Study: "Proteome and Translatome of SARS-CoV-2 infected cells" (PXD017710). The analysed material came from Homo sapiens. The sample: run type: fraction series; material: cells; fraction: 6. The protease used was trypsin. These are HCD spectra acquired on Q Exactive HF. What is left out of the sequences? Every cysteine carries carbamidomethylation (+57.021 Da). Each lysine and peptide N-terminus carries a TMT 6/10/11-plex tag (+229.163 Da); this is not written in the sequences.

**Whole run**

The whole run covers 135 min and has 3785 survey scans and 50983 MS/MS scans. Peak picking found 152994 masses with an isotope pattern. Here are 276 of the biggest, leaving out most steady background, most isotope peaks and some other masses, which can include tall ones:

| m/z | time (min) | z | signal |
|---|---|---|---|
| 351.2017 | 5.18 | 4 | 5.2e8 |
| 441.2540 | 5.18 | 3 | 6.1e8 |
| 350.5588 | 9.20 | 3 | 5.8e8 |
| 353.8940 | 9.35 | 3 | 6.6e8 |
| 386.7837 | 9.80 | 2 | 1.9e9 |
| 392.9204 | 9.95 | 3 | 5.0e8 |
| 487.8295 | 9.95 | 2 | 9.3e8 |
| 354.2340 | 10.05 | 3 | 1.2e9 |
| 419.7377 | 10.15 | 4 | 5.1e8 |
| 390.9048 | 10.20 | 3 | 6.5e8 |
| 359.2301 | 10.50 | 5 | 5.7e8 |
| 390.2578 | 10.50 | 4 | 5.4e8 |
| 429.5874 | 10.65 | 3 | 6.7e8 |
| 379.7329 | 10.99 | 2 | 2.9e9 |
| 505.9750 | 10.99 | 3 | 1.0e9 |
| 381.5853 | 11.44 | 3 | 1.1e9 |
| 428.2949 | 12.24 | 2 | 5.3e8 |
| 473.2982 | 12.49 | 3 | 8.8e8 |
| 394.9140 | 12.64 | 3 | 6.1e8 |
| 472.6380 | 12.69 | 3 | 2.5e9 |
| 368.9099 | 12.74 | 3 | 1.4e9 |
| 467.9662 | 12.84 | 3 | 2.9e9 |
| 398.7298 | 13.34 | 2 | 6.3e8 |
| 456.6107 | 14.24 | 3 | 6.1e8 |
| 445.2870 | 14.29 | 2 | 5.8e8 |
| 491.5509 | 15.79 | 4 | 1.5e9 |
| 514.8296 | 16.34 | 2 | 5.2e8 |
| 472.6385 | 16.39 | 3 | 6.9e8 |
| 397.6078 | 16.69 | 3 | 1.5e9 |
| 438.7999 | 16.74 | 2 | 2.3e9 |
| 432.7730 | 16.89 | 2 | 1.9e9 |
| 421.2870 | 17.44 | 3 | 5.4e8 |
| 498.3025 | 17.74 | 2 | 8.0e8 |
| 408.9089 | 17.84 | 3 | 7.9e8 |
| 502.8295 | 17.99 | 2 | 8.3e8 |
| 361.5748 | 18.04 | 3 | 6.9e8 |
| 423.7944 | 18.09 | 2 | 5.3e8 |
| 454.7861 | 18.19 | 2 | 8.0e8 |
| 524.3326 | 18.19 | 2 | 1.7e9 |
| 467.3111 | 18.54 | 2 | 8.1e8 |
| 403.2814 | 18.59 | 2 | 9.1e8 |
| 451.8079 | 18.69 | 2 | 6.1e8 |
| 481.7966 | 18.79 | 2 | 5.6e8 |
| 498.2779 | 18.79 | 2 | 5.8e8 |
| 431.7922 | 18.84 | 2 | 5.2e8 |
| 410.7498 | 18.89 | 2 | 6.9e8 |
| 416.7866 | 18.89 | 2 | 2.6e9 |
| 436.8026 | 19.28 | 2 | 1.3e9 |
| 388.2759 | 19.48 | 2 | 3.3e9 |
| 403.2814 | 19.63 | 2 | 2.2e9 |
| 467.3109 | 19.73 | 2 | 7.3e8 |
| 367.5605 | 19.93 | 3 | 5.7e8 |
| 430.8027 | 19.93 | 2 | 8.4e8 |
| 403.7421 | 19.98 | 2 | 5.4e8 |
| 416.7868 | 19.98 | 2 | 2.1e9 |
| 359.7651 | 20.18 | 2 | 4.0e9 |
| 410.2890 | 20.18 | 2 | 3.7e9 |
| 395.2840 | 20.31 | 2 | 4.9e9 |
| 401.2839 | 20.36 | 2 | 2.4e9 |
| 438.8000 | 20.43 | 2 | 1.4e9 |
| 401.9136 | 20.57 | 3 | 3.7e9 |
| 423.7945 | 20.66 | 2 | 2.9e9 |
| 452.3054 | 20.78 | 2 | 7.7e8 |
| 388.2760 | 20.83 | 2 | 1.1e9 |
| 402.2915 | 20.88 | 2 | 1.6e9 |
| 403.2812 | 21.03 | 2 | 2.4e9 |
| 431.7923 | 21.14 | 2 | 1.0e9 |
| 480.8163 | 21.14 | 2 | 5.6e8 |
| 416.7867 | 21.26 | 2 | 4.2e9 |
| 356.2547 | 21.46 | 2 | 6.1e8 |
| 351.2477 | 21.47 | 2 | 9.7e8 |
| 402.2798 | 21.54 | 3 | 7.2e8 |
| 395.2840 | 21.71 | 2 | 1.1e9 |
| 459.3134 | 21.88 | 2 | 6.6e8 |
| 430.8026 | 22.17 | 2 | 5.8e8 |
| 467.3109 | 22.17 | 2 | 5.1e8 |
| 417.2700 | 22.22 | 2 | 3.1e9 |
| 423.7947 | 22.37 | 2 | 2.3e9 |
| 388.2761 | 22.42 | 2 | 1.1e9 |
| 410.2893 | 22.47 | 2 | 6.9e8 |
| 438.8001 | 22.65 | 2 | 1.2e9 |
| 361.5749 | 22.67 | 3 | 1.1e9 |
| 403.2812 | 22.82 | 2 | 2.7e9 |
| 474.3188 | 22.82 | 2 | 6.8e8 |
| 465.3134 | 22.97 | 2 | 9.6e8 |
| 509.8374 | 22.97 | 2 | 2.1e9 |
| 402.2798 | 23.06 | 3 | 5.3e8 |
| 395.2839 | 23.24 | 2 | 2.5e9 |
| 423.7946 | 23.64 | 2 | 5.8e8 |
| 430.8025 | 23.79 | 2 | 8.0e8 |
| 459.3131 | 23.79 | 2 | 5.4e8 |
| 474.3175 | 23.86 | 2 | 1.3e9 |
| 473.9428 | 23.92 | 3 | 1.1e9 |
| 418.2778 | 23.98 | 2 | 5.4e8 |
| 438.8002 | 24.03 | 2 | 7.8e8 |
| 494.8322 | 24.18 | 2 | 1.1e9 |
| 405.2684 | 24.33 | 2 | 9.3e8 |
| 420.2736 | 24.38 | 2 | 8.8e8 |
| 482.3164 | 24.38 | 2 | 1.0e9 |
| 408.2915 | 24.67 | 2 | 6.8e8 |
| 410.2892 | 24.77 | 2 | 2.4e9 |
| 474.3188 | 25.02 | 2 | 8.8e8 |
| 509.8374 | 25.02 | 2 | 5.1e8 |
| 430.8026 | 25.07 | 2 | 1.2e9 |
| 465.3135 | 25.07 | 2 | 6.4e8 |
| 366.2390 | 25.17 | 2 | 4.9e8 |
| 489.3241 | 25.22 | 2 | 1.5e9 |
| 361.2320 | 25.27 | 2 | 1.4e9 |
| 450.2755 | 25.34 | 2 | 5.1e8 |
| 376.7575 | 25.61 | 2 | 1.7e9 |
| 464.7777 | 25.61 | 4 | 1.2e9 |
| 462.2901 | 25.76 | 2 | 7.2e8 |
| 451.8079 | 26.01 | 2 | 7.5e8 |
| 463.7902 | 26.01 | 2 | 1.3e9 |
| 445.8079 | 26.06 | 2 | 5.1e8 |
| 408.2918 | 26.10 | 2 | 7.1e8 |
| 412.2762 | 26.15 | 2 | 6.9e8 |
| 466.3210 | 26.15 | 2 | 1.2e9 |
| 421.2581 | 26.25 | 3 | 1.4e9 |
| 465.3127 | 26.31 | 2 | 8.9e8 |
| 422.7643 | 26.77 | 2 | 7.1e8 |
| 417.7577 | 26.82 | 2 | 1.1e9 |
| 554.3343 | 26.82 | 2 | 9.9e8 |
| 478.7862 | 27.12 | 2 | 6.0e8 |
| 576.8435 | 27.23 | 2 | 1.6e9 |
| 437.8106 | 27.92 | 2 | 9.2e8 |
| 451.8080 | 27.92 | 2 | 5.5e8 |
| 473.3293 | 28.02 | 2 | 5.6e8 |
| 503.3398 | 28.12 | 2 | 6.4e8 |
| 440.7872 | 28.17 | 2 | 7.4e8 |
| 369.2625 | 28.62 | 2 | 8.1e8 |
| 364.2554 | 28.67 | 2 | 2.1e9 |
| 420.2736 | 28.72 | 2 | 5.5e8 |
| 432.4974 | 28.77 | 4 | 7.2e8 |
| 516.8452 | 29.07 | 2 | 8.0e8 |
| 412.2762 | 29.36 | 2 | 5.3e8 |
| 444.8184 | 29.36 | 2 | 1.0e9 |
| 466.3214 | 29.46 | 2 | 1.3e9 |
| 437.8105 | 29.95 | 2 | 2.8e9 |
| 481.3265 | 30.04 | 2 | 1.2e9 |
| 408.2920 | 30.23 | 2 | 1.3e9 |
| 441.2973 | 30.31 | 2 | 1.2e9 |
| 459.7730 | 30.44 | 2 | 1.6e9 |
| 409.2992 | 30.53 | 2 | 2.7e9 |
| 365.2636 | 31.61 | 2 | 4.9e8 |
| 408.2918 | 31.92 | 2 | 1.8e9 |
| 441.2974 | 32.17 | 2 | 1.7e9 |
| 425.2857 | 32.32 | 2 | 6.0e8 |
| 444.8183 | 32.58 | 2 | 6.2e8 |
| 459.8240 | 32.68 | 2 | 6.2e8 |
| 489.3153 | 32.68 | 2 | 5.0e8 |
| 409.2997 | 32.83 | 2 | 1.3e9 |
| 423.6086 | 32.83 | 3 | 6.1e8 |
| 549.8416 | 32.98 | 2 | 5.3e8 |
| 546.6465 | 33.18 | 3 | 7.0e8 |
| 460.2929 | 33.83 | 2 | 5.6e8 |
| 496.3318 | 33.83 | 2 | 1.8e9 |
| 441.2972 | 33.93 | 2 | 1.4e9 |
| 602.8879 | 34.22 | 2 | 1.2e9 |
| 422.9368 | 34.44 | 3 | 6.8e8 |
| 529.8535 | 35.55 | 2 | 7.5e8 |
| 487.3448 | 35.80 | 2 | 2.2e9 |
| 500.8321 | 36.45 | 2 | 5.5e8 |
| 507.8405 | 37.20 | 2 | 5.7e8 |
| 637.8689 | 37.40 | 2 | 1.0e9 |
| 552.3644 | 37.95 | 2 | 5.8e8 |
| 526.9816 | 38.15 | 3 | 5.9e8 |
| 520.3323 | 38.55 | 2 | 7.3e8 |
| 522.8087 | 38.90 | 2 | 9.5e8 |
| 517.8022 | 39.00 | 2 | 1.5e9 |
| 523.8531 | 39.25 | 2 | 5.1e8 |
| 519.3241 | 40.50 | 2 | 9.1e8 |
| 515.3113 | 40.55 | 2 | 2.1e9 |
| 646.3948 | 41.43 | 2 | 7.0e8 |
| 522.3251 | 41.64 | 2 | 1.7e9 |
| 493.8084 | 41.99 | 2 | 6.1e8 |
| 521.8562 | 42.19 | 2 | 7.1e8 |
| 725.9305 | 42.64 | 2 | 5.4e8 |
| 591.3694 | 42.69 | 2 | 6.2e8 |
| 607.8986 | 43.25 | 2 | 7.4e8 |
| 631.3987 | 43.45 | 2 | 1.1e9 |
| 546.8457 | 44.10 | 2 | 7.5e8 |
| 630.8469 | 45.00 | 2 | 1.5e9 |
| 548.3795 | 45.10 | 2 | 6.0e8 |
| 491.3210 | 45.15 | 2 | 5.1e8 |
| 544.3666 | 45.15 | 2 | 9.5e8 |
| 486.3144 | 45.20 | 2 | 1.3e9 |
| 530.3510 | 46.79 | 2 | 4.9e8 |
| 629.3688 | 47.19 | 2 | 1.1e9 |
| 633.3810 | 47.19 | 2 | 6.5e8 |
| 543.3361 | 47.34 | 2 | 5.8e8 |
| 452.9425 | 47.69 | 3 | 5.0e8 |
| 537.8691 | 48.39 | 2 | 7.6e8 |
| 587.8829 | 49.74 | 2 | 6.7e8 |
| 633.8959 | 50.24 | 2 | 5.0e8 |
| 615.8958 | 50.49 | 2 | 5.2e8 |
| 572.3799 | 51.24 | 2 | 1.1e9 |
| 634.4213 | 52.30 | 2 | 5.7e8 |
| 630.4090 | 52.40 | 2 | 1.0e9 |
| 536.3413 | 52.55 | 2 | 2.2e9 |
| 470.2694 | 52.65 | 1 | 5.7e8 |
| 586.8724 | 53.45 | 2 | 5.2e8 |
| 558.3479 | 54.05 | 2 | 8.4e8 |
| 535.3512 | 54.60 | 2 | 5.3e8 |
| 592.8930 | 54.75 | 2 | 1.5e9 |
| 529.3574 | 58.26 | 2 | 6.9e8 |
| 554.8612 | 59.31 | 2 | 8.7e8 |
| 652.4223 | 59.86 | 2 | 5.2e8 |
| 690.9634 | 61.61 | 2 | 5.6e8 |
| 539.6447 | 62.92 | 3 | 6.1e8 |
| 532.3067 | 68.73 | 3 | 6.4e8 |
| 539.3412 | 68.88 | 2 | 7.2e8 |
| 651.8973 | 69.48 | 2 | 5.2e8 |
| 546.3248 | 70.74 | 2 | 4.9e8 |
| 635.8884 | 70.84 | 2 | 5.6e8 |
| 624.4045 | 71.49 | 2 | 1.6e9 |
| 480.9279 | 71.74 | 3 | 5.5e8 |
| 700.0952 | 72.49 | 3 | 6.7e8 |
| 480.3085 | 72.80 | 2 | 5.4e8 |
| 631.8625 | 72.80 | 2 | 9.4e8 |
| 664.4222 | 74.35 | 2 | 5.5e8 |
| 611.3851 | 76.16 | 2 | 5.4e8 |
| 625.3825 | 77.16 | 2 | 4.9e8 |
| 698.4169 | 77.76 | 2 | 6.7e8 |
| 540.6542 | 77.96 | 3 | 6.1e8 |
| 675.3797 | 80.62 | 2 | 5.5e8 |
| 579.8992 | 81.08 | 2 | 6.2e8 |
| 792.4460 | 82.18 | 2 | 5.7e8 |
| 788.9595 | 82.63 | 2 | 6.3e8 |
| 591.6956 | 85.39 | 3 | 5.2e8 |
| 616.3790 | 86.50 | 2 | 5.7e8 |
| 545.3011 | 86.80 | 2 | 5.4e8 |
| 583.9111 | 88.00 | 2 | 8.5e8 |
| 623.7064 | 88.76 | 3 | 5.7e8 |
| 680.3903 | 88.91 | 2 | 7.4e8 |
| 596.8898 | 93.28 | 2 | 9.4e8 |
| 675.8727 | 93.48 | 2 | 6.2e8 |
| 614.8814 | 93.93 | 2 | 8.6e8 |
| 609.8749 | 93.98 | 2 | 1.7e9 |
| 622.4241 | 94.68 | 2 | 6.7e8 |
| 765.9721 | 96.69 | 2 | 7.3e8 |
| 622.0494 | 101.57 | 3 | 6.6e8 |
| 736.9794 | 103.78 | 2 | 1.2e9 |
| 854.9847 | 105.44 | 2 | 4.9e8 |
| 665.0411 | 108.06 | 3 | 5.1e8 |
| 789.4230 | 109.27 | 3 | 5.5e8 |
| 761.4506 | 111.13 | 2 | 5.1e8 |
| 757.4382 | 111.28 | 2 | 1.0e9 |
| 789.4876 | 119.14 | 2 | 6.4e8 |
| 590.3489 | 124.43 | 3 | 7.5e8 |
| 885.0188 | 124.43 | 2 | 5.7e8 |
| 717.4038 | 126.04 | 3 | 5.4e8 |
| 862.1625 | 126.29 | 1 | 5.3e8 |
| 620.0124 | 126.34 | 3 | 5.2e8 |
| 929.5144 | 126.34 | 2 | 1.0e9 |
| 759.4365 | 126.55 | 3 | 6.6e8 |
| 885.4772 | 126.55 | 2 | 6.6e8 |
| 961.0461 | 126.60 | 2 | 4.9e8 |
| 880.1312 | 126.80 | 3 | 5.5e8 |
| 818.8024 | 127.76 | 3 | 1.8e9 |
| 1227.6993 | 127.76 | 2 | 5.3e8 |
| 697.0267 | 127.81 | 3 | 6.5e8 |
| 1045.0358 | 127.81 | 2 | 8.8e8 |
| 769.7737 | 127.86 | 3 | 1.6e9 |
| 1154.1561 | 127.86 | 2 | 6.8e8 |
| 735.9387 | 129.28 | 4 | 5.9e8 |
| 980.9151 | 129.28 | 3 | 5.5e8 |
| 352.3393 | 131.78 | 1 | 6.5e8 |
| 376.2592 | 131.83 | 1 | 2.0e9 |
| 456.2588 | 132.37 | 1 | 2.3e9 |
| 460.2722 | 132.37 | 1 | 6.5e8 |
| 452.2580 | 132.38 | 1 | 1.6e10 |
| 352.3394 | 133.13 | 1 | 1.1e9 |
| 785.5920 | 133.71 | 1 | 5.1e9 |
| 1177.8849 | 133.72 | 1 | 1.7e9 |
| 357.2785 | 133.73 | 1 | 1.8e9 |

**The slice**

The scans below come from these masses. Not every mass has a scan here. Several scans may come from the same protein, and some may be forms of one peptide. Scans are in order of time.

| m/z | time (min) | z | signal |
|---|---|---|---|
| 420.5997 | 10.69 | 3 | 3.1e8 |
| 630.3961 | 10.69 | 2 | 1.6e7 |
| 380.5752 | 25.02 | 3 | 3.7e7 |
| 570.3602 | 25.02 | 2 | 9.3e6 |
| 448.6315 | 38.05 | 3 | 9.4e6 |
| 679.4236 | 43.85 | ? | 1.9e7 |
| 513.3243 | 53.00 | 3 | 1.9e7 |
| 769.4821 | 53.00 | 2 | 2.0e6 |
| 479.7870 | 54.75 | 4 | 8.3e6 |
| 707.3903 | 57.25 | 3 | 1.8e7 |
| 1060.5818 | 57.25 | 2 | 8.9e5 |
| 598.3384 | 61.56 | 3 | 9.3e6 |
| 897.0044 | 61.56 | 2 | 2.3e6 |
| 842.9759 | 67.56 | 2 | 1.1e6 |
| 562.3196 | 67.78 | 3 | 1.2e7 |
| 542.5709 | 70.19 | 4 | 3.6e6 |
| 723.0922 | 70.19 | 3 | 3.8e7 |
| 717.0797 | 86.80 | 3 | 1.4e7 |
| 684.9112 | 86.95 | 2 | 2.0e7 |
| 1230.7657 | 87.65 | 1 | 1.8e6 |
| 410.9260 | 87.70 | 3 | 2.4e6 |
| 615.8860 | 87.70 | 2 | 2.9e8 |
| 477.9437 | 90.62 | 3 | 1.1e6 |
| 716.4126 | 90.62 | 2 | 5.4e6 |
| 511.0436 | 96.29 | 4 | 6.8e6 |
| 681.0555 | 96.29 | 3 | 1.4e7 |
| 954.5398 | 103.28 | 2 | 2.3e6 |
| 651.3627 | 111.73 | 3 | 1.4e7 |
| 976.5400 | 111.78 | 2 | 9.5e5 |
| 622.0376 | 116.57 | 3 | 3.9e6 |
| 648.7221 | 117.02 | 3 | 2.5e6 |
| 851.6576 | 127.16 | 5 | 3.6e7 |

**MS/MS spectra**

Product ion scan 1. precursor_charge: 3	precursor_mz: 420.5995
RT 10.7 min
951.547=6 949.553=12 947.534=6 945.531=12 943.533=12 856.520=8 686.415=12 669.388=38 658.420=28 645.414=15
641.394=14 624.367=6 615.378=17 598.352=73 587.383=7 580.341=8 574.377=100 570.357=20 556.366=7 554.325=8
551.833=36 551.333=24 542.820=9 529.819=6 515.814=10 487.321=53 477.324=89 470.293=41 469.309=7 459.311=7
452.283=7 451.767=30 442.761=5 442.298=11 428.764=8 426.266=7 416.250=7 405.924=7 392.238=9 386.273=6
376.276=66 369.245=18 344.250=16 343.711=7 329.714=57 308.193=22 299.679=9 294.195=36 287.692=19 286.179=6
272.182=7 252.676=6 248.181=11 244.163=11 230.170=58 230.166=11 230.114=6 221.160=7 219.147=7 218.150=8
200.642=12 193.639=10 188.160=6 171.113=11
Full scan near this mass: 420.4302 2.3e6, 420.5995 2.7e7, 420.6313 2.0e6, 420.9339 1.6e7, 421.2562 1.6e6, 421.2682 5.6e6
Sequence: RTQAPTK - confident
From: Large ribosomal subunit protein eL29 (RPL29, P47914)
Assignments: 376.276 (y1); 477.324 (y2); 574.377 (y3); 287.692 (y3^2); 645.414 (y4); 386.273 (b1); 193.639 (b1^2); 487.321 (b2); 244.163 (b2^2); 615.378 (b3); 308.193 (b3^2); 686.415 (b4); 343.711 (b4^2); 392.238 (b5^2); 442.761 (b6^2); 459.311 (y2-18); 556.366 (y3-18); 469.309 (b2-18); 470.293 (b2-17); 598.352 (b3-17); 299.679 (b3-17^2); 669.388 (b4-17); 587.383 (a3); 658.420 (a4); 230.114 (internal TQ); 230.170 (whole tag)

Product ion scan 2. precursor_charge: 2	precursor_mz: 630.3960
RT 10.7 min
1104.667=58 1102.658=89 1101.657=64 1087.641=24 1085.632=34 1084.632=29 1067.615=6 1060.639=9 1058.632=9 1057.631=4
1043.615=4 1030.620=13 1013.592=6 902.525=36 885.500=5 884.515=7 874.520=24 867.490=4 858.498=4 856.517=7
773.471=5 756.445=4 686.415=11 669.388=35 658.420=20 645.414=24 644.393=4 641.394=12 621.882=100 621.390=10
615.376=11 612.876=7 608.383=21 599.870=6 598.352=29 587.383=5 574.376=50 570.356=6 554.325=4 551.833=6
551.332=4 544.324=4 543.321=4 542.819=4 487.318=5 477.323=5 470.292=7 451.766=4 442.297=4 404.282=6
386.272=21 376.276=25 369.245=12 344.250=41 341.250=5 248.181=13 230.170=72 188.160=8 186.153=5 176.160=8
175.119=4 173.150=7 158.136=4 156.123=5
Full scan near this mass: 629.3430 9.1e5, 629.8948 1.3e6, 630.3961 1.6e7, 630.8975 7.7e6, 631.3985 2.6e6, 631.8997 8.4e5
Same neutral mass as scan 1, at another charge and at about the same time. Shared peaks include that scan's b1, b2, b3, b4, y1, y2, y3 and y4.
Sequence: RTQAPTK - confident
From: Large ribosomal subunit protein eL29 (RPL29, P47914)
Assignments: 376.276 (y1); 477.323 (y2); 574.376 (y3); 645.414 (y4); 773.471 (y5); 874.520 (y6); 386.272 (b1); 487.318 (b2); 615.376 (b3); 686.415 (b4); 884.515 (b6); 756.445 (y5-17); 856.517 (y6-18); 470.292 (b2-17); 598.352 (b3-17); 669.388 (b4-17); 867.490 (b6-17); 587.383 (a3); 658.420 (a4); 621.390 (p-18^2); 621.882 (p-17^2); 230.170 (whole tag)

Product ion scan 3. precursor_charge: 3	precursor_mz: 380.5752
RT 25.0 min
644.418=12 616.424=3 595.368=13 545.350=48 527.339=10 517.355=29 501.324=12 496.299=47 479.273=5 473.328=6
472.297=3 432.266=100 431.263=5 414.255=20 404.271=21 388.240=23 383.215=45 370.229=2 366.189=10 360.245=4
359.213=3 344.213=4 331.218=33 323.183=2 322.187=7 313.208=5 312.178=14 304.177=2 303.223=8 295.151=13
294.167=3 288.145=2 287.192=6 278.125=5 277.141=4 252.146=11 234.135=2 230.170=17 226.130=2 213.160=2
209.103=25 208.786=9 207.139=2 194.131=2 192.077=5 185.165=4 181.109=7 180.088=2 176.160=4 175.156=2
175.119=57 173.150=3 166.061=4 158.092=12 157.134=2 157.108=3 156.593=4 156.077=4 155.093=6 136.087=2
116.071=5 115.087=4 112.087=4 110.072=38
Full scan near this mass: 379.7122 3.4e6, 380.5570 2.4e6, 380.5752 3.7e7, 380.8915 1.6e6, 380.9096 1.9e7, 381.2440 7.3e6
Sequence: TTIVIAHR - confident
From: ATP-dependent translocase ABCB1 (ABCB1, P08183) (or a close relative)
Assignments: 175.119 (y1); 312.178 (y2); 156.593 (y2^2); 383.215 (y3); 496.299 (y4); 595.368 (y5); 331.218 (b1); 432.266 (b2); 545.350 (b3); 644.418 (b4); 157.108 (y1-18); 158.092 (y1-17); 294.167 (y2-18); 295.151 (y2-17); 366.189 (y3-17); 479.273 (y4-17); 414.255 (b2-18); 527.339 (b3-18); 303.223 (a1); 404.271 (a2); 517.355 (a3); 616.424 (a4); 181.109 (internal AH-28); 185.165 (internal IV-28); 209.103 (internal AH); 213.160 (internal IV); 322.187 (internal IAH); 110.072 (H immonium); 112.087 (R-17 immonium); 230.170 (whole tag)

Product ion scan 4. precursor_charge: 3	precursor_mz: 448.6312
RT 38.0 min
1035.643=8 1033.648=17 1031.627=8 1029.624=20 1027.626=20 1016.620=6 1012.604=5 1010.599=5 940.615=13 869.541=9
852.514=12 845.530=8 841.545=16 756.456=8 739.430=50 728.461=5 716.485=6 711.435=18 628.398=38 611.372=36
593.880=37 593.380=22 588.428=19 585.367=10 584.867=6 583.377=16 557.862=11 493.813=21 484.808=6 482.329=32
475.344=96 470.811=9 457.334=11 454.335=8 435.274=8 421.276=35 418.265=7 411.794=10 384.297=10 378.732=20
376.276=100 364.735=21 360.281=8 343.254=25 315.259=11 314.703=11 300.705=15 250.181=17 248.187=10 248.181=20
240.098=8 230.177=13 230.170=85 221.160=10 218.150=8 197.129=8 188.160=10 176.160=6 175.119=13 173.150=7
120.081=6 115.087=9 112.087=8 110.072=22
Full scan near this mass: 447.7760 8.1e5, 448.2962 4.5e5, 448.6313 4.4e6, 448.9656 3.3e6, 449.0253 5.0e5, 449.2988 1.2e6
Sequence: LREQIVK - likely; LREQLVK - unlikely
Mass alone cannot separate the I and L versions.
From: Kinesin-like protein KIF13B (KIF13B, Q9NQT8) (or a close relative)
Assignments, assuming the first: 376.276 (y1); 475.344 (y2); 588.428 (y3); 716.485 (y4); 845.530 (y5); 343.254 (b1); 250.181 (b2^2); 628.398 (b3); 314.703 (b3^2); 756.456 (b4); 378.732 (b4^2); 869.541 (b5); 435.274 (b5^2); 484.808 (b6^2); 457.334 (y2-18); 482.329 (b2-17); 611.372 (b3-17); 739.430 (b4-17); 852.514 (b5-17); 315.259 (a1); 728.461 (a4); 841.545 (a5); 112.087 (R-17 immonium); 230.170 (whole tag)

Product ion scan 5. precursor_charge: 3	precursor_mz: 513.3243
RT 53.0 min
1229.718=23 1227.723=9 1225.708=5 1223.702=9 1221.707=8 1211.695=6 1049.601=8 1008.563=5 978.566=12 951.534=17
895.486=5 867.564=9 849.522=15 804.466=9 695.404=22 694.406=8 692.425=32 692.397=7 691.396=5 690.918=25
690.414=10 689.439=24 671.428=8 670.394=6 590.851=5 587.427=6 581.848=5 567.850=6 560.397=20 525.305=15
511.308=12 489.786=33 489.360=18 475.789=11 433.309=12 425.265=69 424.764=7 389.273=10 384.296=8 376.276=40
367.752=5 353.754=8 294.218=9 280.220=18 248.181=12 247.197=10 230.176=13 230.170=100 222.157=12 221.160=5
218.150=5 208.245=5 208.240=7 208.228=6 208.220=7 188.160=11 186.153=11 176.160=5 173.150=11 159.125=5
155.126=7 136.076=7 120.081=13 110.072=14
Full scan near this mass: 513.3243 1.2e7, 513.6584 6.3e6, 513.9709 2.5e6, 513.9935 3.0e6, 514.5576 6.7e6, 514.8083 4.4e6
Sequence: KFDEALK - confident
From: ATP-dependent 6-phosphofructokinase, muscle type (PFKM, P08237)
Assignments: 376.276 (y1); 489.360 (y2); 560.397 (y3); 689.439 (y4); 804.466 (y5); 951.534 (y6); 587.427 (b1); 294.218 (b1^2); 367.752 (b2^2); 849.522 (b3); 425.265 (b3^2); 978.566 (b4); 489.786 (b4^2); 1049.601 (b5); 525.305 (b5^2); 581.848 (b6^2); 671.428 (y4-18); 120.081 (F immonium); 230.170 (whole tag)

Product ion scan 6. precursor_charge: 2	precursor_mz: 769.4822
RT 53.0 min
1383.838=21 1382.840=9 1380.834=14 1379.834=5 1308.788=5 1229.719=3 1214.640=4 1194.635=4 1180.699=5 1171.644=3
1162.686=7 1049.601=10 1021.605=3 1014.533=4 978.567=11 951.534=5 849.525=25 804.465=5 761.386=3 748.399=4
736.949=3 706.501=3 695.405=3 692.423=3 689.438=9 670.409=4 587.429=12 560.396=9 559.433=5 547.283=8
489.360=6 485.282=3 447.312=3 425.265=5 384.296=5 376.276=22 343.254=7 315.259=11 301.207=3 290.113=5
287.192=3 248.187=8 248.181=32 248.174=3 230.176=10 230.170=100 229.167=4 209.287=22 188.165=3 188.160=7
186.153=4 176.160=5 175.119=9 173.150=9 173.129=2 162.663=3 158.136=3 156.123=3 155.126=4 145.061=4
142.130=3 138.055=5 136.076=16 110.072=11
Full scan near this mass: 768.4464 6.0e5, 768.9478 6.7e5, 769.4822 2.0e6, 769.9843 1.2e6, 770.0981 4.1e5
The same neutral mass as scan 5, in a different charge state and at about the same time. Recurring here: scan 5's b4, b5, y1, y2, y3, y4, y5 and y6.
Sequence: KFDEALK - confident
From: ATP-dependent 6-phosphofructokinase, muscle type (PFKM, P08237)
Assignments: 376.276 (y1); 489.360 (y2); 560.396 (y3); 689.438 (y4); 804.465 (y5); 951.534 (y6); 587.429 (b1); 849.525 (b3); 978.567 (b4); 1049.601 (b5); 1162.686 (b6); 559.433 (a1); 706.501 (a2); 1021.605 (a5); 230.170 (whole tag)

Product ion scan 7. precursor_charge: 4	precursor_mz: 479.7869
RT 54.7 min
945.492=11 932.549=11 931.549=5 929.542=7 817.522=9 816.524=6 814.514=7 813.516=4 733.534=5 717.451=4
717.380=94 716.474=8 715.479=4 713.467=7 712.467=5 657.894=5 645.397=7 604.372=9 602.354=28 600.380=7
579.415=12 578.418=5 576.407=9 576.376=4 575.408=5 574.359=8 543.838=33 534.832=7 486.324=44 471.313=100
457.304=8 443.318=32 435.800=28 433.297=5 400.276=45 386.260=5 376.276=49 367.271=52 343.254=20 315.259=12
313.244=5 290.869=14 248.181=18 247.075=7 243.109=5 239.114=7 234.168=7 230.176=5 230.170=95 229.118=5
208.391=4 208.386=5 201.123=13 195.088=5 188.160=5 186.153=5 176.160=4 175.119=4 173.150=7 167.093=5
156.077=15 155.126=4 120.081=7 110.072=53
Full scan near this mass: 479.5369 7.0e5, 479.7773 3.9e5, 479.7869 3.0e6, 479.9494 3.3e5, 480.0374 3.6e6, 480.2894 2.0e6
Sequence: LGAMDIDTHKK - confident
From: WD repeat-containing protein 43 (WDR43, Q15061)
Assignments: 376.276 (y1); 733.534 (y2); 367.271 (y2^2); 435.800 (y3^2); 290.869 (y3^3); 486.324 (y4^2); 543.838 (y5^2); 600.380 (y6^2); 657.894 (y7^2); 343.254 (b1); 400.276 (b2); 471.313 (b3); 602.354 (b4); 717.380 (b5); 945.492 (b7); 534.832 (y5-18^2); 315.259 (a1); 443.318 (a3); 574.359 (a4); 201.123 (internal DI-28); 229.118 (internal DI); 239.114 (internal TH); 247.075 (internal MD); 110.072 (H immonium); 230.170 (whole tag)

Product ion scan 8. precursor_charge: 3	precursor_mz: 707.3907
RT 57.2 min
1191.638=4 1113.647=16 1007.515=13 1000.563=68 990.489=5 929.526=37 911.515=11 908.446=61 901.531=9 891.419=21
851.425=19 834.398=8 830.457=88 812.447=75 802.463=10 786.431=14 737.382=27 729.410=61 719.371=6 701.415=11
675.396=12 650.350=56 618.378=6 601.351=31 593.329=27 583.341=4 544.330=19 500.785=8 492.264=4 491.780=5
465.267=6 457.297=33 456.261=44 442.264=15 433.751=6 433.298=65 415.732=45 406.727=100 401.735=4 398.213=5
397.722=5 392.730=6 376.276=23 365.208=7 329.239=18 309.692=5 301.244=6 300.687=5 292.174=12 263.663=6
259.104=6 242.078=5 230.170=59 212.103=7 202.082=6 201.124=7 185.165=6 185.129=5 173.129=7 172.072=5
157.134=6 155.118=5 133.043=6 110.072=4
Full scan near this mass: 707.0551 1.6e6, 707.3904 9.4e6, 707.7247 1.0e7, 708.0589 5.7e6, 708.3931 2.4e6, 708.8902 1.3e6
Sequence: VQSGQTVALVGNSGCGK - confident
From: ATP-dependent translocase ABCB1 (ABCB1, P08183)
Assignments: 376.276 (y1); 433.298 (y2); 593.329 (y3); 650.350 (y4); 737.382 (y5); 851.425 (y6); 908.446 (y7); 1007.515 (y8); 1191.638 (y10); 329.239 (b1); 457.297 (b2); 544.330 (b3); 601.351 (b4); 729.410 (b5); 830.457 (b6); 929.526 (b7); 1000.563 (b8); 1113.647 (b9); 719.371 (y5-18); 834.398 (y6-17); 891.419 (y7-17); 990.489 (y8-17); 583.341 (b4-18); 812.447 (b6-18); 911.515 (b7-18); 301.244 (a1); 701.415 (a5); 802.463 (a6); 901.531 (a7); 157.134 (internal AL-28); 172.072 (internal GN); 173.129 (internal TV-28); 185.129 (internal AL); 201.124 (internal TV); 202.082 (internal NS); 259.104 (internal GNS); 133.043 (C(cam) immonium); 230.170 (whole tag)

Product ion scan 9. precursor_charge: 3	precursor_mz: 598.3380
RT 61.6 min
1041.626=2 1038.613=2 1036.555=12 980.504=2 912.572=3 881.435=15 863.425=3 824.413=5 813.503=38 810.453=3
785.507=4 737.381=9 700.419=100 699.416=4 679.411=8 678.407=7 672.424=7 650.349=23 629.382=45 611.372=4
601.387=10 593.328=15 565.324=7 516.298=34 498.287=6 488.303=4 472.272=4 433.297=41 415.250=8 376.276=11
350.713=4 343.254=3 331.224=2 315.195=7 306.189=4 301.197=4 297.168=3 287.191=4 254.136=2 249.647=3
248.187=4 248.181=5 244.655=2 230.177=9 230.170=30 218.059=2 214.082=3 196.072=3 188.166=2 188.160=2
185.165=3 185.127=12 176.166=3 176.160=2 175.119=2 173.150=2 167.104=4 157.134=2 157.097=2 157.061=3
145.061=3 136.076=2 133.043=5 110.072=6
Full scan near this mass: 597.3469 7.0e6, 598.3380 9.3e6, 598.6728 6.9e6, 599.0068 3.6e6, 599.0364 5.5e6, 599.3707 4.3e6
Sequence: GQTLALVGSSGCGK - confident
From: ATP-dependent translocase ABCB1 (ABCB1, P08183) (or a close relative)
Assignments: 376.276 (y1); 433.297 (y2); 593.328 (y3); 297.168 (y3^2); 650.349 (y4); 737.381 (y5); 824.413 (y6); 881.435 (y7); 980.504 (y8); 287.191 (b1); 415.250 (b2); 516.298 (b3); 629.382 (b4); 700.419 (b5); 813.503 (b6); 912.572 (b7); 863.425 (y7-18); 498.287 (b3-18); 611.372 (b4-18); 1038.613 (b9-18); 488.303 (a3); 601.387 (a4); 672.424 (a5); 785.507 (a6); 145.061 (internal GS); 157.097 (internal VG); 157.134 (internal LA-28); 185.127 (internal LA); 218.059 (internal GC); 133.043 (C(cam) immonium); 230.170 (whole tag)

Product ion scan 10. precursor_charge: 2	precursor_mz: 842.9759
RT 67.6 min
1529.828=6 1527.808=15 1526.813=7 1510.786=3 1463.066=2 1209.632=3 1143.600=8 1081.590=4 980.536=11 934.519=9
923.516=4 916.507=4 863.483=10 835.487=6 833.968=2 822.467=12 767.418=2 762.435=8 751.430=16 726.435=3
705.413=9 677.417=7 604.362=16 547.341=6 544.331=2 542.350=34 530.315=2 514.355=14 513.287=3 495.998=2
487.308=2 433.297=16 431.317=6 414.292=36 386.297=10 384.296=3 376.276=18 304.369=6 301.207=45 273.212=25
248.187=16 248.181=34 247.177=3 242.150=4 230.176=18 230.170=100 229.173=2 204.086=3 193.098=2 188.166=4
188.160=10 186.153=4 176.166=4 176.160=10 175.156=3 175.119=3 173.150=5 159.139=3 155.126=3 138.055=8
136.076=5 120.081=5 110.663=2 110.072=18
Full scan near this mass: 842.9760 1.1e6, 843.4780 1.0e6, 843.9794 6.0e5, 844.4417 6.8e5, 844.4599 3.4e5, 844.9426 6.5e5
Sequence: ALQYGTAFGNGK - confident
From: Phospholipid-transporting ATPase IA (ATP8A1, Q9Y2Q0)
Assignments: 376.276 (y1); 433.297 (y2); 547.341 (y3); 604.362 (y4); 751.430 (y5); 822.467 (y6); 923.516 (y7); 980.536 (y8); 1143.600 (y9); 301.207 (b1); 414.292 (b2); 542.350 (b3); 705.413 (b4); 762.435 (b5); 863.483 (b6); 934.519 (b7); 1081.590 (b8); 530.315 (y3-17); 916.507 (b7-18); 273.212 (a1); 386.297 (a2); 514.355 (a3); 677.417 (a4); 835.487 (a6); 833.968 (p-18^2); 242.150 (internal LQ); 120.081 (F immonium); 136.076 (Y immonium); 230.170 (whole tag)

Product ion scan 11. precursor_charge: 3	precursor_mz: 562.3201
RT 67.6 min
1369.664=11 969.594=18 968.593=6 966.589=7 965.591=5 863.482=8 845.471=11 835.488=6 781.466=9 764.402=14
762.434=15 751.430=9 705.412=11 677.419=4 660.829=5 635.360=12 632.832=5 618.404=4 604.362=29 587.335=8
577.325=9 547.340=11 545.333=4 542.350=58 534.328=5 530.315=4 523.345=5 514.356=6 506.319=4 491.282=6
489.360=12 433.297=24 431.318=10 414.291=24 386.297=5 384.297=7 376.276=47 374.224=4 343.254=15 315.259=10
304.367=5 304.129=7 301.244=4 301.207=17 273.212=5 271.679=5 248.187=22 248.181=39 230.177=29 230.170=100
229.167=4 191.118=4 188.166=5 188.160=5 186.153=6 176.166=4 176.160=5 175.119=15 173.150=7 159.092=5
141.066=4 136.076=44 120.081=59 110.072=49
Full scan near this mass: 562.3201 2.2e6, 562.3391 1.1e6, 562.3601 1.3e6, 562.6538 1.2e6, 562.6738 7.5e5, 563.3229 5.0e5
Same neutral mass as scan 10, in a different charge state and at about the same time. The peaks in common include scan 10's b4, b5, b6, y1, y2, y3, y4 and y5.
Sequence: ALQYGTAFGNGK - confident
From: Phospholipid-transporting ATPase IA (ATP8A1, Q9Y2Q0)
Assignments: 376.276 (y1); 433.297 (y2); 547.340 (y3); 604.362 (y4); 751.430 (y5); 301.207 (b1); 414.291 (b2); 542.350 (b3); 705.412 (b4); 762.434 (b5); 863.482 (b6); 530.315 (y3-17); 587.335 (y4-17); 845.471 (b6-18); 273.212 (a1); 386.297 (a2); 514.356 (a3); 677.419 (a4); 835.488 (a6); 120.081 (F immonium); 136.076 (Y immonium); 230.170 (whole tag)

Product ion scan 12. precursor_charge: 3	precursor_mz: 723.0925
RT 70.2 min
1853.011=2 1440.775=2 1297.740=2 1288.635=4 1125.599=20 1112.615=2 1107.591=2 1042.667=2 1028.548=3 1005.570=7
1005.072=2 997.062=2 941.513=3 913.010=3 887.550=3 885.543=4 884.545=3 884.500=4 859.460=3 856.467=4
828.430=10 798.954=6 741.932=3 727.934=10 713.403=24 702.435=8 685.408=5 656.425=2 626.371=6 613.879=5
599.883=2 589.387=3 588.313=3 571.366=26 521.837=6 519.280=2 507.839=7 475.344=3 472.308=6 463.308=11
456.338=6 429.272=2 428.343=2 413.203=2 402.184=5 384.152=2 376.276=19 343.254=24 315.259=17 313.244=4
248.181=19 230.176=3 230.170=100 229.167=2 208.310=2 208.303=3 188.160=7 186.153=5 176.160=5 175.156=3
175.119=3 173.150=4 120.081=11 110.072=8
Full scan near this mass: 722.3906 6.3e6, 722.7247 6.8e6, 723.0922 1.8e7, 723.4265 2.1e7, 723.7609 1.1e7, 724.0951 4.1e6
Sequence: IIDNKPSIDSYSK - confident
From: ATP-dependent translocase ABCB1 (ABCB1, P08183)
Assignments: 376.276 (y1); 463.308 (y2); 626.371 (y3); 713.403 (y4); 828.430 (y5); 941.513 (y6); 1028.548 (y7); 1125.599 (y8); 741.932 (y9^2); 798.954 (y10^2); 856.467 (y11^2); 913.010 (y12^2); 343.254 (b1); 456.338 (b2); 571.366 (b3); 685.408 (b4); 1042.667 (b5); 521.837 (b5^2); 613.879 (b7^2); 727.934 (b9^2); 1107.591 (y8-18); 315.259 (a1); 428.343 (a2); 413.203 (internal PSID); 472.308 (internal NK); 230.170 (whole tag)

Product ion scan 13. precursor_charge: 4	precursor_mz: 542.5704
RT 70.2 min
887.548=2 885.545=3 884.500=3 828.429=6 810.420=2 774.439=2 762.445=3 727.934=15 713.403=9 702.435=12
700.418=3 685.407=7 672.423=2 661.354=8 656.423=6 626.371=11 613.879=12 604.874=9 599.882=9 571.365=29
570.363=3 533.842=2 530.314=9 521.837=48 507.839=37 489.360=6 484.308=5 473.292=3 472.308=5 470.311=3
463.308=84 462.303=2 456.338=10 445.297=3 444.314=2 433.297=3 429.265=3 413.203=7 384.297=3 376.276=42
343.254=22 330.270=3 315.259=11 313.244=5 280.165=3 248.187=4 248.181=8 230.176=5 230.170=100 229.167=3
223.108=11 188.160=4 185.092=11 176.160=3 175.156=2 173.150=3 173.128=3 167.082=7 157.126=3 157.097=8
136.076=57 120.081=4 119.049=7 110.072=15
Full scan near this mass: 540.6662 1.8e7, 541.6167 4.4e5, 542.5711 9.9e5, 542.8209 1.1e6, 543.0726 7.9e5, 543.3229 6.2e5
Same neutral mass as scan 12, at another charge and at about the same time. Recurring here: that scan's b5^2, b7^2, b9^2, y1, y2, y3, y4 and y5.
Sequence: IIDNKPSIDSYSK - confident
From: ATP-dependent translocase ABCB1 (ABCB1, P08183)
Assignments: 376.276 (y1); 463.308 (y2); 626.371 (y3); 713.403 (y4); 828.429 (y5); 343.254 (b1); 456.338 (b2); 571.365 (b3); 685.407 (b4); 521.837 (b5^2); 570.363 (b6^2); 613.879 (b7^2); 727.934 (b9^2); 445.297 (y2-18); 810.420 (y5-18); 604.874 (b7-18^2); 762.445 (b10-18^2); 315.259 (a1); 157.097 (internal PS-28); 167.082 (internal PS-18); 185.092 (internal PS); 413.203 (internal PSID); 444.314 (internal NK-28); 472.308 (internal NK); 700.418 (internal IDNK); 136.076 (Y immonium); 230.170 (whole tag)

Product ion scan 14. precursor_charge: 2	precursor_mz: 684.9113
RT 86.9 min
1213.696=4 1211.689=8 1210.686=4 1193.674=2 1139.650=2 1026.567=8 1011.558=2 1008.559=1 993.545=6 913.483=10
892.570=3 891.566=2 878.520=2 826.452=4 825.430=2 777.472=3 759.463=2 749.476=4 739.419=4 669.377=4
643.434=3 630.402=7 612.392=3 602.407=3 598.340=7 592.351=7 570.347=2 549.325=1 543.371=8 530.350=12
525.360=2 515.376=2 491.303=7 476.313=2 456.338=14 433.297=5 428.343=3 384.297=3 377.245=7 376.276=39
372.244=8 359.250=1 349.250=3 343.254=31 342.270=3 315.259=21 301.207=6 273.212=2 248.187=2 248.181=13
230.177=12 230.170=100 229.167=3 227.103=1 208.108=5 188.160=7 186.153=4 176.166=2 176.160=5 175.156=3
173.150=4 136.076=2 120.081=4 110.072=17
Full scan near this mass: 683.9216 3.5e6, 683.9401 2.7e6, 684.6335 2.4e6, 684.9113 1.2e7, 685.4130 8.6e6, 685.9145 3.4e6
Sequence: ILSSFTDK - confident
From: ATP-dependent translocase ABCB1 (ABCB1, P08183)
Assignments: 376.276 (y1); 491.303 (y2); 592.351 (y3); 739.419 (y4); 826.452 (y5); 913.483 (y6); 1026.567 (y7); 343.254 (b1); 456.338 (b2); 543.371 (b3); 630.402 (b4); 777.472 (b5); 878.520 (b6); 993.545 (b7); 359.250 (y1-17); 1008.559 (y7-18); 525.360 (b3-18); 612.392 (b4-18); 759.463 (b5-18); 315.259 (a1); 428.343 (a2); 515.376 (a3); 602.407 (a4); 749.476 (a5); 120.081 (F immonium); 230.170 (whole tag)

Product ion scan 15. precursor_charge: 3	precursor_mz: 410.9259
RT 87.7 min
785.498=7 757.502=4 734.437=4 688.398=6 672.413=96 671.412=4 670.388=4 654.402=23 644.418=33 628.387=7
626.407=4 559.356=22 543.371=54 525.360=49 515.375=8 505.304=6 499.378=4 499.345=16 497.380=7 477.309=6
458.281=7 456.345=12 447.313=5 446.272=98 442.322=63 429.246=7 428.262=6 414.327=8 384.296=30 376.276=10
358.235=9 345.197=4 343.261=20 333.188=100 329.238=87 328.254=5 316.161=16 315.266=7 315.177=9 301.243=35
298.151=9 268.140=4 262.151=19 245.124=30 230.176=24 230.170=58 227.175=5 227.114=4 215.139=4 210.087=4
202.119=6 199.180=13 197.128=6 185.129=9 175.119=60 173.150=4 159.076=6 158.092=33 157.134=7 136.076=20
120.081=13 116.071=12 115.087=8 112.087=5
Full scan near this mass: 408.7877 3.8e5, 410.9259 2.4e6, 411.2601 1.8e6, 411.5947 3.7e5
Sequence: VLTEIIASR - confident
From: Annexin A5 (ANXA5, P08758)
Assignments: 175.119 (y1); 262.151 (y2); 333.188 (y3); 446.272 (y4); 559.356 (y5); 688.398 (y6); 329.238 (b1); 442.322 (b2); 543.371 (b3); 672.413 (b4); 785.498 (b5); 158.092 (y1-17); 245.124 (y2-17); 315.177 (y3-18); 316.161 (y3-17); 428.262 (y4-18); 429.246 (y4-17); 670.388 (y6-18); 525.360 (b3-18); 654.402 (b4-18); 301.243 (a1); 414.327 (a2); 515.375 (a3); 644.418 (a4); 757.502 (a5); 157.134 (internal IA-28); 159.076 (internal AS); 185.129 (internal IA); 197.128 (internal LT-18); 199.180 (internal II-28); 215.139 (internal LT); 227.175 (internal II); 112.087 (R-17 immonium); 230.170 (whole tag)

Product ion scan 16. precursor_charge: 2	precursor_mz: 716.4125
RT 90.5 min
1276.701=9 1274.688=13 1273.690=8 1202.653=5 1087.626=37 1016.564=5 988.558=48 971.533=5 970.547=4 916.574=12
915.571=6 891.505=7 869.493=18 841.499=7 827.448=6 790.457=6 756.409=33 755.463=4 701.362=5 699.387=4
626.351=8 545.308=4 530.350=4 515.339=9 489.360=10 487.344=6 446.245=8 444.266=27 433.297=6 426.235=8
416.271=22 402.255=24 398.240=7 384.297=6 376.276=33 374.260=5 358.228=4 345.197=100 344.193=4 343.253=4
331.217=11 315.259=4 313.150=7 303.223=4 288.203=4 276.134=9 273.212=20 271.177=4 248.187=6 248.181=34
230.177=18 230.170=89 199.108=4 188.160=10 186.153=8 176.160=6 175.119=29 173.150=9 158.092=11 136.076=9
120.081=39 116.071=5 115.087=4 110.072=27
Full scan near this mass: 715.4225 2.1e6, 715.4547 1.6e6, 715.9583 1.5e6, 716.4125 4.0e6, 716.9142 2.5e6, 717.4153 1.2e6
Sequence: DVPTGGIFQLR - confident
From: Kinesin-like protein KIF13B (KIF13B, Q9NQT8)
Assignments: 175.119 (y1); 288.203 (y2); 790.457 (y7); 891.505 (y8); 988.558 (y9); 1087.626 (y10); 345.197 (b1); 444.266 (b2); 699.387 (b5); 756.409 (b6); 869.493 (b7); 1016.564 (b8); 158.092 (y1-17); 271.177 (y2-17); 970.547 (y9-18); 971.533 (y9-17); 416.271 (a2); 841.499 (a7); 199.108 (internal PT); 276.134 (internal FQ); 313.150 (internal PTGG); 426.235 (internal PTGGI); 120.081 (F immonium); 230.170 (whole tag)

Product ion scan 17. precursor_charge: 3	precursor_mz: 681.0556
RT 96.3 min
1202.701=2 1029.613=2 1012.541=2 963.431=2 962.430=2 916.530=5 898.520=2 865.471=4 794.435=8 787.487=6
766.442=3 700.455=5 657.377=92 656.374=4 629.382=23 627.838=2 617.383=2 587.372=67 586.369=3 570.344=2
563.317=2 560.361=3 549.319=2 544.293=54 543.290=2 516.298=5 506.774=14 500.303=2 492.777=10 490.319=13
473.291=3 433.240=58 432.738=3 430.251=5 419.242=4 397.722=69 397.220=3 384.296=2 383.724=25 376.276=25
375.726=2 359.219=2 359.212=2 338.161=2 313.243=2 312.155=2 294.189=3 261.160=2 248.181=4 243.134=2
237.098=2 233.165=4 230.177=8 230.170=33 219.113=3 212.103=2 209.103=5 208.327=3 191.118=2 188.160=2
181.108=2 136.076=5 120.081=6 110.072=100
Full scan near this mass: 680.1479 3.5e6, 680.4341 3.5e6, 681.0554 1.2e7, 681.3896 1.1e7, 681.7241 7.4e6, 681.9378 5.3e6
Sequence: EANIHAFIESLPNK - confident
From: ATP-dependent translocase ABCB1 (ABCB1, P08183)
Assignments: 376.276 (y1); 490.319 (y2); 587.372 (y3); 294.189 (y3^2); 700.455 (y4); 787.487 (y5); 916.530 (y6); 1029.613 (y7); 359.212 (b1); 430.251 (b2); 544.293 (b3); 657.377 (b4); 794.435 (b5); 397.722 (b5^2); 865.471 (b6); 433.240 (b6^2); 1012.541 (b7); 506.774 (b7^2); 563.317 (b8^2); 627.838 (b9^2); 473.291 (y2-17); 570.344 (y3-17); 898.520 (y6-18); 516.298 (a3); 629.382 (a4); 766.442 (a5); 181.108 (internal HA-28); 191.118 (internal AF-28); 209.103 (internal HA); 212.103 (internal PN); 219.113 (internal AF); 233.165 (internal FI-28); 243.134 (internal IE); 261.160 (internal FI); 110.072 (H immonium); 120.081 (F immonium); 230.170 (whole tag)

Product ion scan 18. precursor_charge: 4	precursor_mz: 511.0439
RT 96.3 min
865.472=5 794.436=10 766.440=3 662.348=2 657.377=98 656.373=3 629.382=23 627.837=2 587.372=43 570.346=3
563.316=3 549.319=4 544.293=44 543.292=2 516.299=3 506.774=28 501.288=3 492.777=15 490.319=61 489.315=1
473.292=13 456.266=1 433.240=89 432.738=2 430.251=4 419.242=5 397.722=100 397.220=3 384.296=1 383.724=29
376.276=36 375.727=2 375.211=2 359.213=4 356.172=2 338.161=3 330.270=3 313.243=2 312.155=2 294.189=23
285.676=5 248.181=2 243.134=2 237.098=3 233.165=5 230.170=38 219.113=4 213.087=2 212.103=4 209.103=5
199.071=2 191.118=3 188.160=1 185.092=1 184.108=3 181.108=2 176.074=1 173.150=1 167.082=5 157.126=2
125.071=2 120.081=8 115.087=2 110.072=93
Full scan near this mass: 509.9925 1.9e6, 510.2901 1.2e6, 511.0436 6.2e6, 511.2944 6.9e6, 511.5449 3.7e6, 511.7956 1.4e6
The same neutral mass as scan 17, at another charge and at about the same time. Recurring here: that scan's b6^2, b7^2, b8^2, b9^2, y1, y2, y3 and y3^2.
Sequence: EANIHAFIESLPNK - confident
From: ATP-dependent translocase ABCB1 (ABCB1, P08183)
Assignments: 376.276 (y1); 490.319 (y2); 587.372 (y3); 294.189 (y3^2); 359.213 (b1); 430.251 (b2); 544.293 (b3); 657.377 (b4); 794.436 (b5); 397.722 (b5^2); 865.472 (b6); 433.240 (b6^2); 506.774 (b7^2); 563.316 (b8^2); 627.837 (b9^2); 473.292 (y2-17); 570.346 (y3-17); 285.676 (y3-17^2); 662.348 (b10-18^2); 516.299 (a3); 629.382 (a4); 766.440 (a5); 181.108 (internal HA-28); 184.108 (internal PN-28); 191.118 (internal AF-28); 209.103 (internal HA); 212.103 (internal PN); 219.113 (internal AF); 243.134 (internal IE); 356.172 (internal HAF); 110.072 (H immonium); 120.081 (F immonium); 230.170 (whole tag)

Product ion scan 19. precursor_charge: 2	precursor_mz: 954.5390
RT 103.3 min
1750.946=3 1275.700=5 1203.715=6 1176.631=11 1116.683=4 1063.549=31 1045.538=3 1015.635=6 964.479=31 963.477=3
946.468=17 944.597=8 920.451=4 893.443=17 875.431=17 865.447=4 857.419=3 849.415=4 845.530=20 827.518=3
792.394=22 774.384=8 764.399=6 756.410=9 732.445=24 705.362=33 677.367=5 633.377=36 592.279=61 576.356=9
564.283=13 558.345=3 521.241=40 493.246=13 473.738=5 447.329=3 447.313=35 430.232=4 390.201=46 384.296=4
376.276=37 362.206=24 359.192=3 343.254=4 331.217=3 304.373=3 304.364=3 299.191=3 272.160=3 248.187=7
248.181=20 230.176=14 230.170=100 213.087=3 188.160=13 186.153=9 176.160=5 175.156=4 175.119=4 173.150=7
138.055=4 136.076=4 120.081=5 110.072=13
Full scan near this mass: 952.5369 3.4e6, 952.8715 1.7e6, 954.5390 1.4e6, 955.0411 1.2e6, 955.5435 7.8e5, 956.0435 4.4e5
Sequence: CMALSTAVLVGEAK - confident
From: Methylmalonate-semialdehyde/malonate-semialdehyde dehydrogenase [acylating], mitochondrial (ALDH6A1, Q02252)
Assignments: 376.276 (y1); 447.313 (y2); 576.356 (y3); 633.377 (y4); 732.445 (y5); 845.530 (y6); 944.597 (y7); 1015.635 (y8); 1116.683 (y9); 1203.715 (y10); 390.201 (b1); 521.241 (b2); 592.279 (b3); 705.362 (b4); 792.394 (b5); 893.443 (b6); 964.479 (b7); 1063.549 (b8); 1176.631 (b9); 1275.700 (b10); 558.345 (y3-18); 827.518 (y6-18); 774.384 (b5-18); 875.431 (b6-18); 946.468 (b7-18); 1045.538 (b8-18); 362.206 (a1); 493.246 (a2); 564.283 (a3); 677.367 (a4); 764.399 (a5); 865.447 (a6); 272.160 (internal ALS); 359.192 (internal STAV); 230.170 (whole tag)

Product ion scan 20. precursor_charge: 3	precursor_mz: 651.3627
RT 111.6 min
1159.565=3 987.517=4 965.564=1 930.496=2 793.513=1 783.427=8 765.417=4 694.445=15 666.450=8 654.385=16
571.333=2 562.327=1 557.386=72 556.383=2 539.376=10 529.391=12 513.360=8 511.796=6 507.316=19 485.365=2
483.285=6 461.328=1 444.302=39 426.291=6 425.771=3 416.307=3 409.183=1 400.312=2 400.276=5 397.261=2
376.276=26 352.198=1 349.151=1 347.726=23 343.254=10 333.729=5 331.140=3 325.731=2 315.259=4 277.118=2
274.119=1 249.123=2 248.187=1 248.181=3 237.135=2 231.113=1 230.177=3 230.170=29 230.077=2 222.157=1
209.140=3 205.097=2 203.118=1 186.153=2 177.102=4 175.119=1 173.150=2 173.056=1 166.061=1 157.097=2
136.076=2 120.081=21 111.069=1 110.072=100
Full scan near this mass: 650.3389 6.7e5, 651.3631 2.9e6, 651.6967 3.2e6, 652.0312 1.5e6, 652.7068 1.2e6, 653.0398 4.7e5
Sequence: LTLHVGDGFEFMK - confident
From: Spermidine synthase (SRM, P19623)
Assignments: 376.276 (y1); 507.316 (y2); 654.385 (y3); 783.427 (y4); 930.496 (y5); 987.517 (y6); 1159.565 (y8); 343.254 (b1); 444.302 (b2); 557.386 (b3); 694.445 (b4); 347.726 (b4^2); 793.513 (b5); 397.261 (b5^2); 425.771 (b6^2); 965.564 (b7); 483.285 (b7^2); 511.796 (b8^2); 765.417 (y4-18); 426.291 (b2-18); 539.376 (b3-18); 315.259 (a1); 416.307 (a2); 529.391 (a3); 666.450 (a4); 157.097 (internal VG); 173.056 (internal GD); 177.102 (internal GF-28); 205.097 (internal GF); 209.140 (internal HV-28); 230.077 (internal GDG); 237.135 (internal HV); 249.123 (internal FE-28); 277.118 (internal FE); 352.198 (internal TLH); 409.183 (internal HVGD); 110.072 (H immonium); 120.081 (F immonium); 230.170 (whole tag)

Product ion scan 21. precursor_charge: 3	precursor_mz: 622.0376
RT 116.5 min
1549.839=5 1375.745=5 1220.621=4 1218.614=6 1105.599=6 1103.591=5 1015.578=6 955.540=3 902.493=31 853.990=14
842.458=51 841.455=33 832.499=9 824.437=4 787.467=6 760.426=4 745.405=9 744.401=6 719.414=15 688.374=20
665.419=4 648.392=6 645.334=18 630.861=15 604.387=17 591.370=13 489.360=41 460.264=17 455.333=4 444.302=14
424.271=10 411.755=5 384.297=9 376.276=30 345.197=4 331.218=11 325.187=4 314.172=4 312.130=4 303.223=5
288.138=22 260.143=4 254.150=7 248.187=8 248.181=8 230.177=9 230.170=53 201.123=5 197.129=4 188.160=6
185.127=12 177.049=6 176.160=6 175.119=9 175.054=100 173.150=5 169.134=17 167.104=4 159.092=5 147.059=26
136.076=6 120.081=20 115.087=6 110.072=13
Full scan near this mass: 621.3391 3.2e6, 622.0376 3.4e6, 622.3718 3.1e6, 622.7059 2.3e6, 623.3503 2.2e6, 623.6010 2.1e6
Sequence: TLFGRDLLDDLK - confident
From: Annexin A5 (ANXA5, P08758)
Assignments: 376.276 (y1); 489.360 (y2); 604.387 (y3); 719.414 (y4); 832.499 (y5); 331.218 (b1); 444.302 (b2); 591.370 (b3); 648.392 (b4); 460.264 (b6^2); 630.861 (b9^2); 1375.745 (b10); 688.374 (b10^2); 787.467 (b5-17); 902.493 (b6-17); 1015.578 (b7-17); 303.223 (a1); 120.081 (F immonium); 230.170 (whole tag)

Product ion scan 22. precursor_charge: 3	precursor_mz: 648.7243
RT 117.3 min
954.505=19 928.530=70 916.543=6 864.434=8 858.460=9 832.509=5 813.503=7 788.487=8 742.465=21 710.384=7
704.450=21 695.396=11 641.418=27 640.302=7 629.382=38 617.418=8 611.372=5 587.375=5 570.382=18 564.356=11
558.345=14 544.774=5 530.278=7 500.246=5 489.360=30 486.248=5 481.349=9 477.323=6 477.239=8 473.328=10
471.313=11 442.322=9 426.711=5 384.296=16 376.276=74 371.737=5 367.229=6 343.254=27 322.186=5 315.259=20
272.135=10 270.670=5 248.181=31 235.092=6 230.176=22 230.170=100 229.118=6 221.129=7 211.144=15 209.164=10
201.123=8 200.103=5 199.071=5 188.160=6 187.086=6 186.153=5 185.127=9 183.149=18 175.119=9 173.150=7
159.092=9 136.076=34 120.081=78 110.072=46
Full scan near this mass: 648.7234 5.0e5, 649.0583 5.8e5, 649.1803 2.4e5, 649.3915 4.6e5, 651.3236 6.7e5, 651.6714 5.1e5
Sequence: IQSALADIAQSQLK - confident
From: Mediator of RNA polymerase II transcription subunit 21 (MED21, Q13503)
Assignments: 376.276 (y1); 489.360 (y2); 617.418 (y3); 704.450 (y4); 832.509 (y5); 343.254 (b1); 471.313 (b2); 558.345 (b3); 629.382 (b4); 742.465 (b5); 813.503 (b6); 928.530 (b7); 611.372 (b4-18); 315.259 (a1); 230.170 (whole tag)

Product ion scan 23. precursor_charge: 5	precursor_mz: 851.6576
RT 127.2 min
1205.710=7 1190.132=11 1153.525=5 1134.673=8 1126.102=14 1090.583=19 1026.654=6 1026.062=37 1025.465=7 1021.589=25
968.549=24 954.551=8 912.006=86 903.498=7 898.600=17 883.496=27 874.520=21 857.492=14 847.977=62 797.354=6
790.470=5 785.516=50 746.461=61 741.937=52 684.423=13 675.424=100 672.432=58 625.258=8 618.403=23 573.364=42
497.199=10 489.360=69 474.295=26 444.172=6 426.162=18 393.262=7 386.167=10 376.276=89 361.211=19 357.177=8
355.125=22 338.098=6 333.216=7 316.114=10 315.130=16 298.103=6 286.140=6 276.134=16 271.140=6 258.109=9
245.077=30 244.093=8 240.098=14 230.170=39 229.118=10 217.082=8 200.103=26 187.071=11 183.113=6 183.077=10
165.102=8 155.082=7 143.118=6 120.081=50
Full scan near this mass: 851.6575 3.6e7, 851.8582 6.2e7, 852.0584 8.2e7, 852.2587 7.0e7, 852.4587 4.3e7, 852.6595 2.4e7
Sequence: MLVVLLQANRDPDAGIDEAQVEQDAQALFQAGELK - confident
From: Annexin A5 (ANXA5, P08758)
Assignments: 376.276 (y1); 489.360 (y2); 618.403 (y3); 675.424 (y4); 746.461 (y5); 874.520 (y6); 1021.589 (y7); 1134.673 (y8); 1205.710 (y9); 361.211 (b1); 474.295 (b2); 573.364 (b3); 672.432 (b4); 785.516 (b5); 898.600 (b6); 1026.654 (b7); 684.423 (b10^2); 741.937 (b11^2); 790.470 (b12^2); 847.977 (b13^2); 883.496 (b14^2); 912.006 (b15^2); 968.549 (b16^2); 1026.062 (b17^2); 1090.583 (b18^2); 1126.102 (b19^2); 1190.132 (b20^2); 857.492 (y6-17); 903.498 (b15-17^2); 333.216 (a1); 187.071 (internal DA); 200.103 (internal QA); 217.082 (internal DE-28); 229.118 (internal ID); 240.098 (internal EQ-18); 244.093 (internal QD); 245.077 (internal DE); 258.109 (internal EQ); 271.140 (internal AQA); 276.134 (internal FQ); 286.140 (internal GID); 298.103 (internal DEA-18); 315.130 (internal QDA); 316.114 (internal DEA); 357.177 (internal QVE); 386.167 (internal DAQA); 444.172 (internal DEAQ); 120.081 (F immonium); 230.170 (whole tag)

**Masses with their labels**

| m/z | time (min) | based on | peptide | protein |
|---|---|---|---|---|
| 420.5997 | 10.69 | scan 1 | RTQAPTK | RPL29 |
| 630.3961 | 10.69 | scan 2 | RTQAPTK | RPL29 |
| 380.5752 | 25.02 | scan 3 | TTIVIAHR | ABCB1 (or a close relative) |
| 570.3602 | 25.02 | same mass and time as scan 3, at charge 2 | TTIVIAHR | ABCB1 (or a close relative) |
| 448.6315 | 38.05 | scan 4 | LREQIVK (I or L uncertain) | KIF13B (or a close relative) |
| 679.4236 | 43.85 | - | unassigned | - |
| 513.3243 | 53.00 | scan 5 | KFDEALK | PFKM |
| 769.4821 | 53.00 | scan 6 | KFDEALK | PFKM |
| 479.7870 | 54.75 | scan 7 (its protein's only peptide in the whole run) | LGAMDIDTHKK | WDR43 (rests on one peptide) |
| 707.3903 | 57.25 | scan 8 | VQSGQTVALVGNSGCGK | ABCB1 |
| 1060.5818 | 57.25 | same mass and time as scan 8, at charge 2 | VQSGQTVALVGNSGCGK | ABCB1 |
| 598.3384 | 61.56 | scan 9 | GQTLALVGSSGCGK | ABCB1 (or a close relative) |
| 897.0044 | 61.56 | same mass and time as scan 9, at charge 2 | GQTLALVGSSGCGK | ABCB1 (or a close relative) |
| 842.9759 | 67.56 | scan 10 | ALQYGTAFGNGK | ATP8A1 |
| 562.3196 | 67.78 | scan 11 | ALQYGTAFGNGK | ATP8A1 |
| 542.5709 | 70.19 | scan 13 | IIDNKPSIDSYSK | ABCB1 |
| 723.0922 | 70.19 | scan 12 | IIDNKPSIDSYSK | ABCB1 |
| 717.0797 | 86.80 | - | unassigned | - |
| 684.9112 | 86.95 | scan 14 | ILSSFTDK | ABCB1 |
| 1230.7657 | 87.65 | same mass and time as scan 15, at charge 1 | VLTEIIASR | ANXA5 |
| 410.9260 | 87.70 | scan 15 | VLTEIIASR | ANXA5 |
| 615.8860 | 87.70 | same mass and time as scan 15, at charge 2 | VLTEIIASR | ANXA5 |
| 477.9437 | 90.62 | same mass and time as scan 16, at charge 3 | DVPTGGIFQLR | KIF13B |
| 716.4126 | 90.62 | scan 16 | DVPTGGIFQLR | KIF13B |
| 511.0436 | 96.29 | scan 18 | EANIHAFIESLPNK | ABCB1 |
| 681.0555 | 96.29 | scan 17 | EANIHAFIESLPNK | ABCB1 |
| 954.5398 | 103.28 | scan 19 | CMALSTAVLVGEAK | ALDH6A1 |
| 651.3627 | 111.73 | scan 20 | LTLHVGDGFEFMK | SRM |
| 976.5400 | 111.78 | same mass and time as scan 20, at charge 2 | LTLHVGDGFEFMK | SRM |
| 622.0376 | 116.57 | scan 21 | TLFGRDLLDDLK | ANXA5 |
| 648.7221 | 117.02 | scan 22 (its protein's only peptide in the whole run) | IQSALADIAQSQLK | MED21 (rests on one peptide) |
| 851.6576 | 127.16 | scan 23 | MLVVLLQANRDPDAGIDEAQVEQDAQALFQAGELK | ANXA5 |

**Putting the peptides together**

- Scans 3, 8, 9, 12, 13, 14, 17 and 18: 6 peptides of ATP-dependent translocase ABCB1 (ABCB1, P08183). These scans cover residues 235-242, 368-380, 417-433, 581-588, 1063-1076 and 1151-1164 of its 1280 residues. 2 of the peptides could also come from a close relative.
- Scans 4 and 16: 2 peptides of Kinesin-like protein KIF13B (KIF13B, Q9NQT8). These scans cover residues 686-692 and 1014-1024 of its 1826 residues. 1 of the peptides could also come from a close relative.
- Scans 15, 21 and 23: 3 peptides of Annexin A5 (ANXA5, P08758). These scans cover residues 59-70, 109-117 and 152-186 of its 320 residues.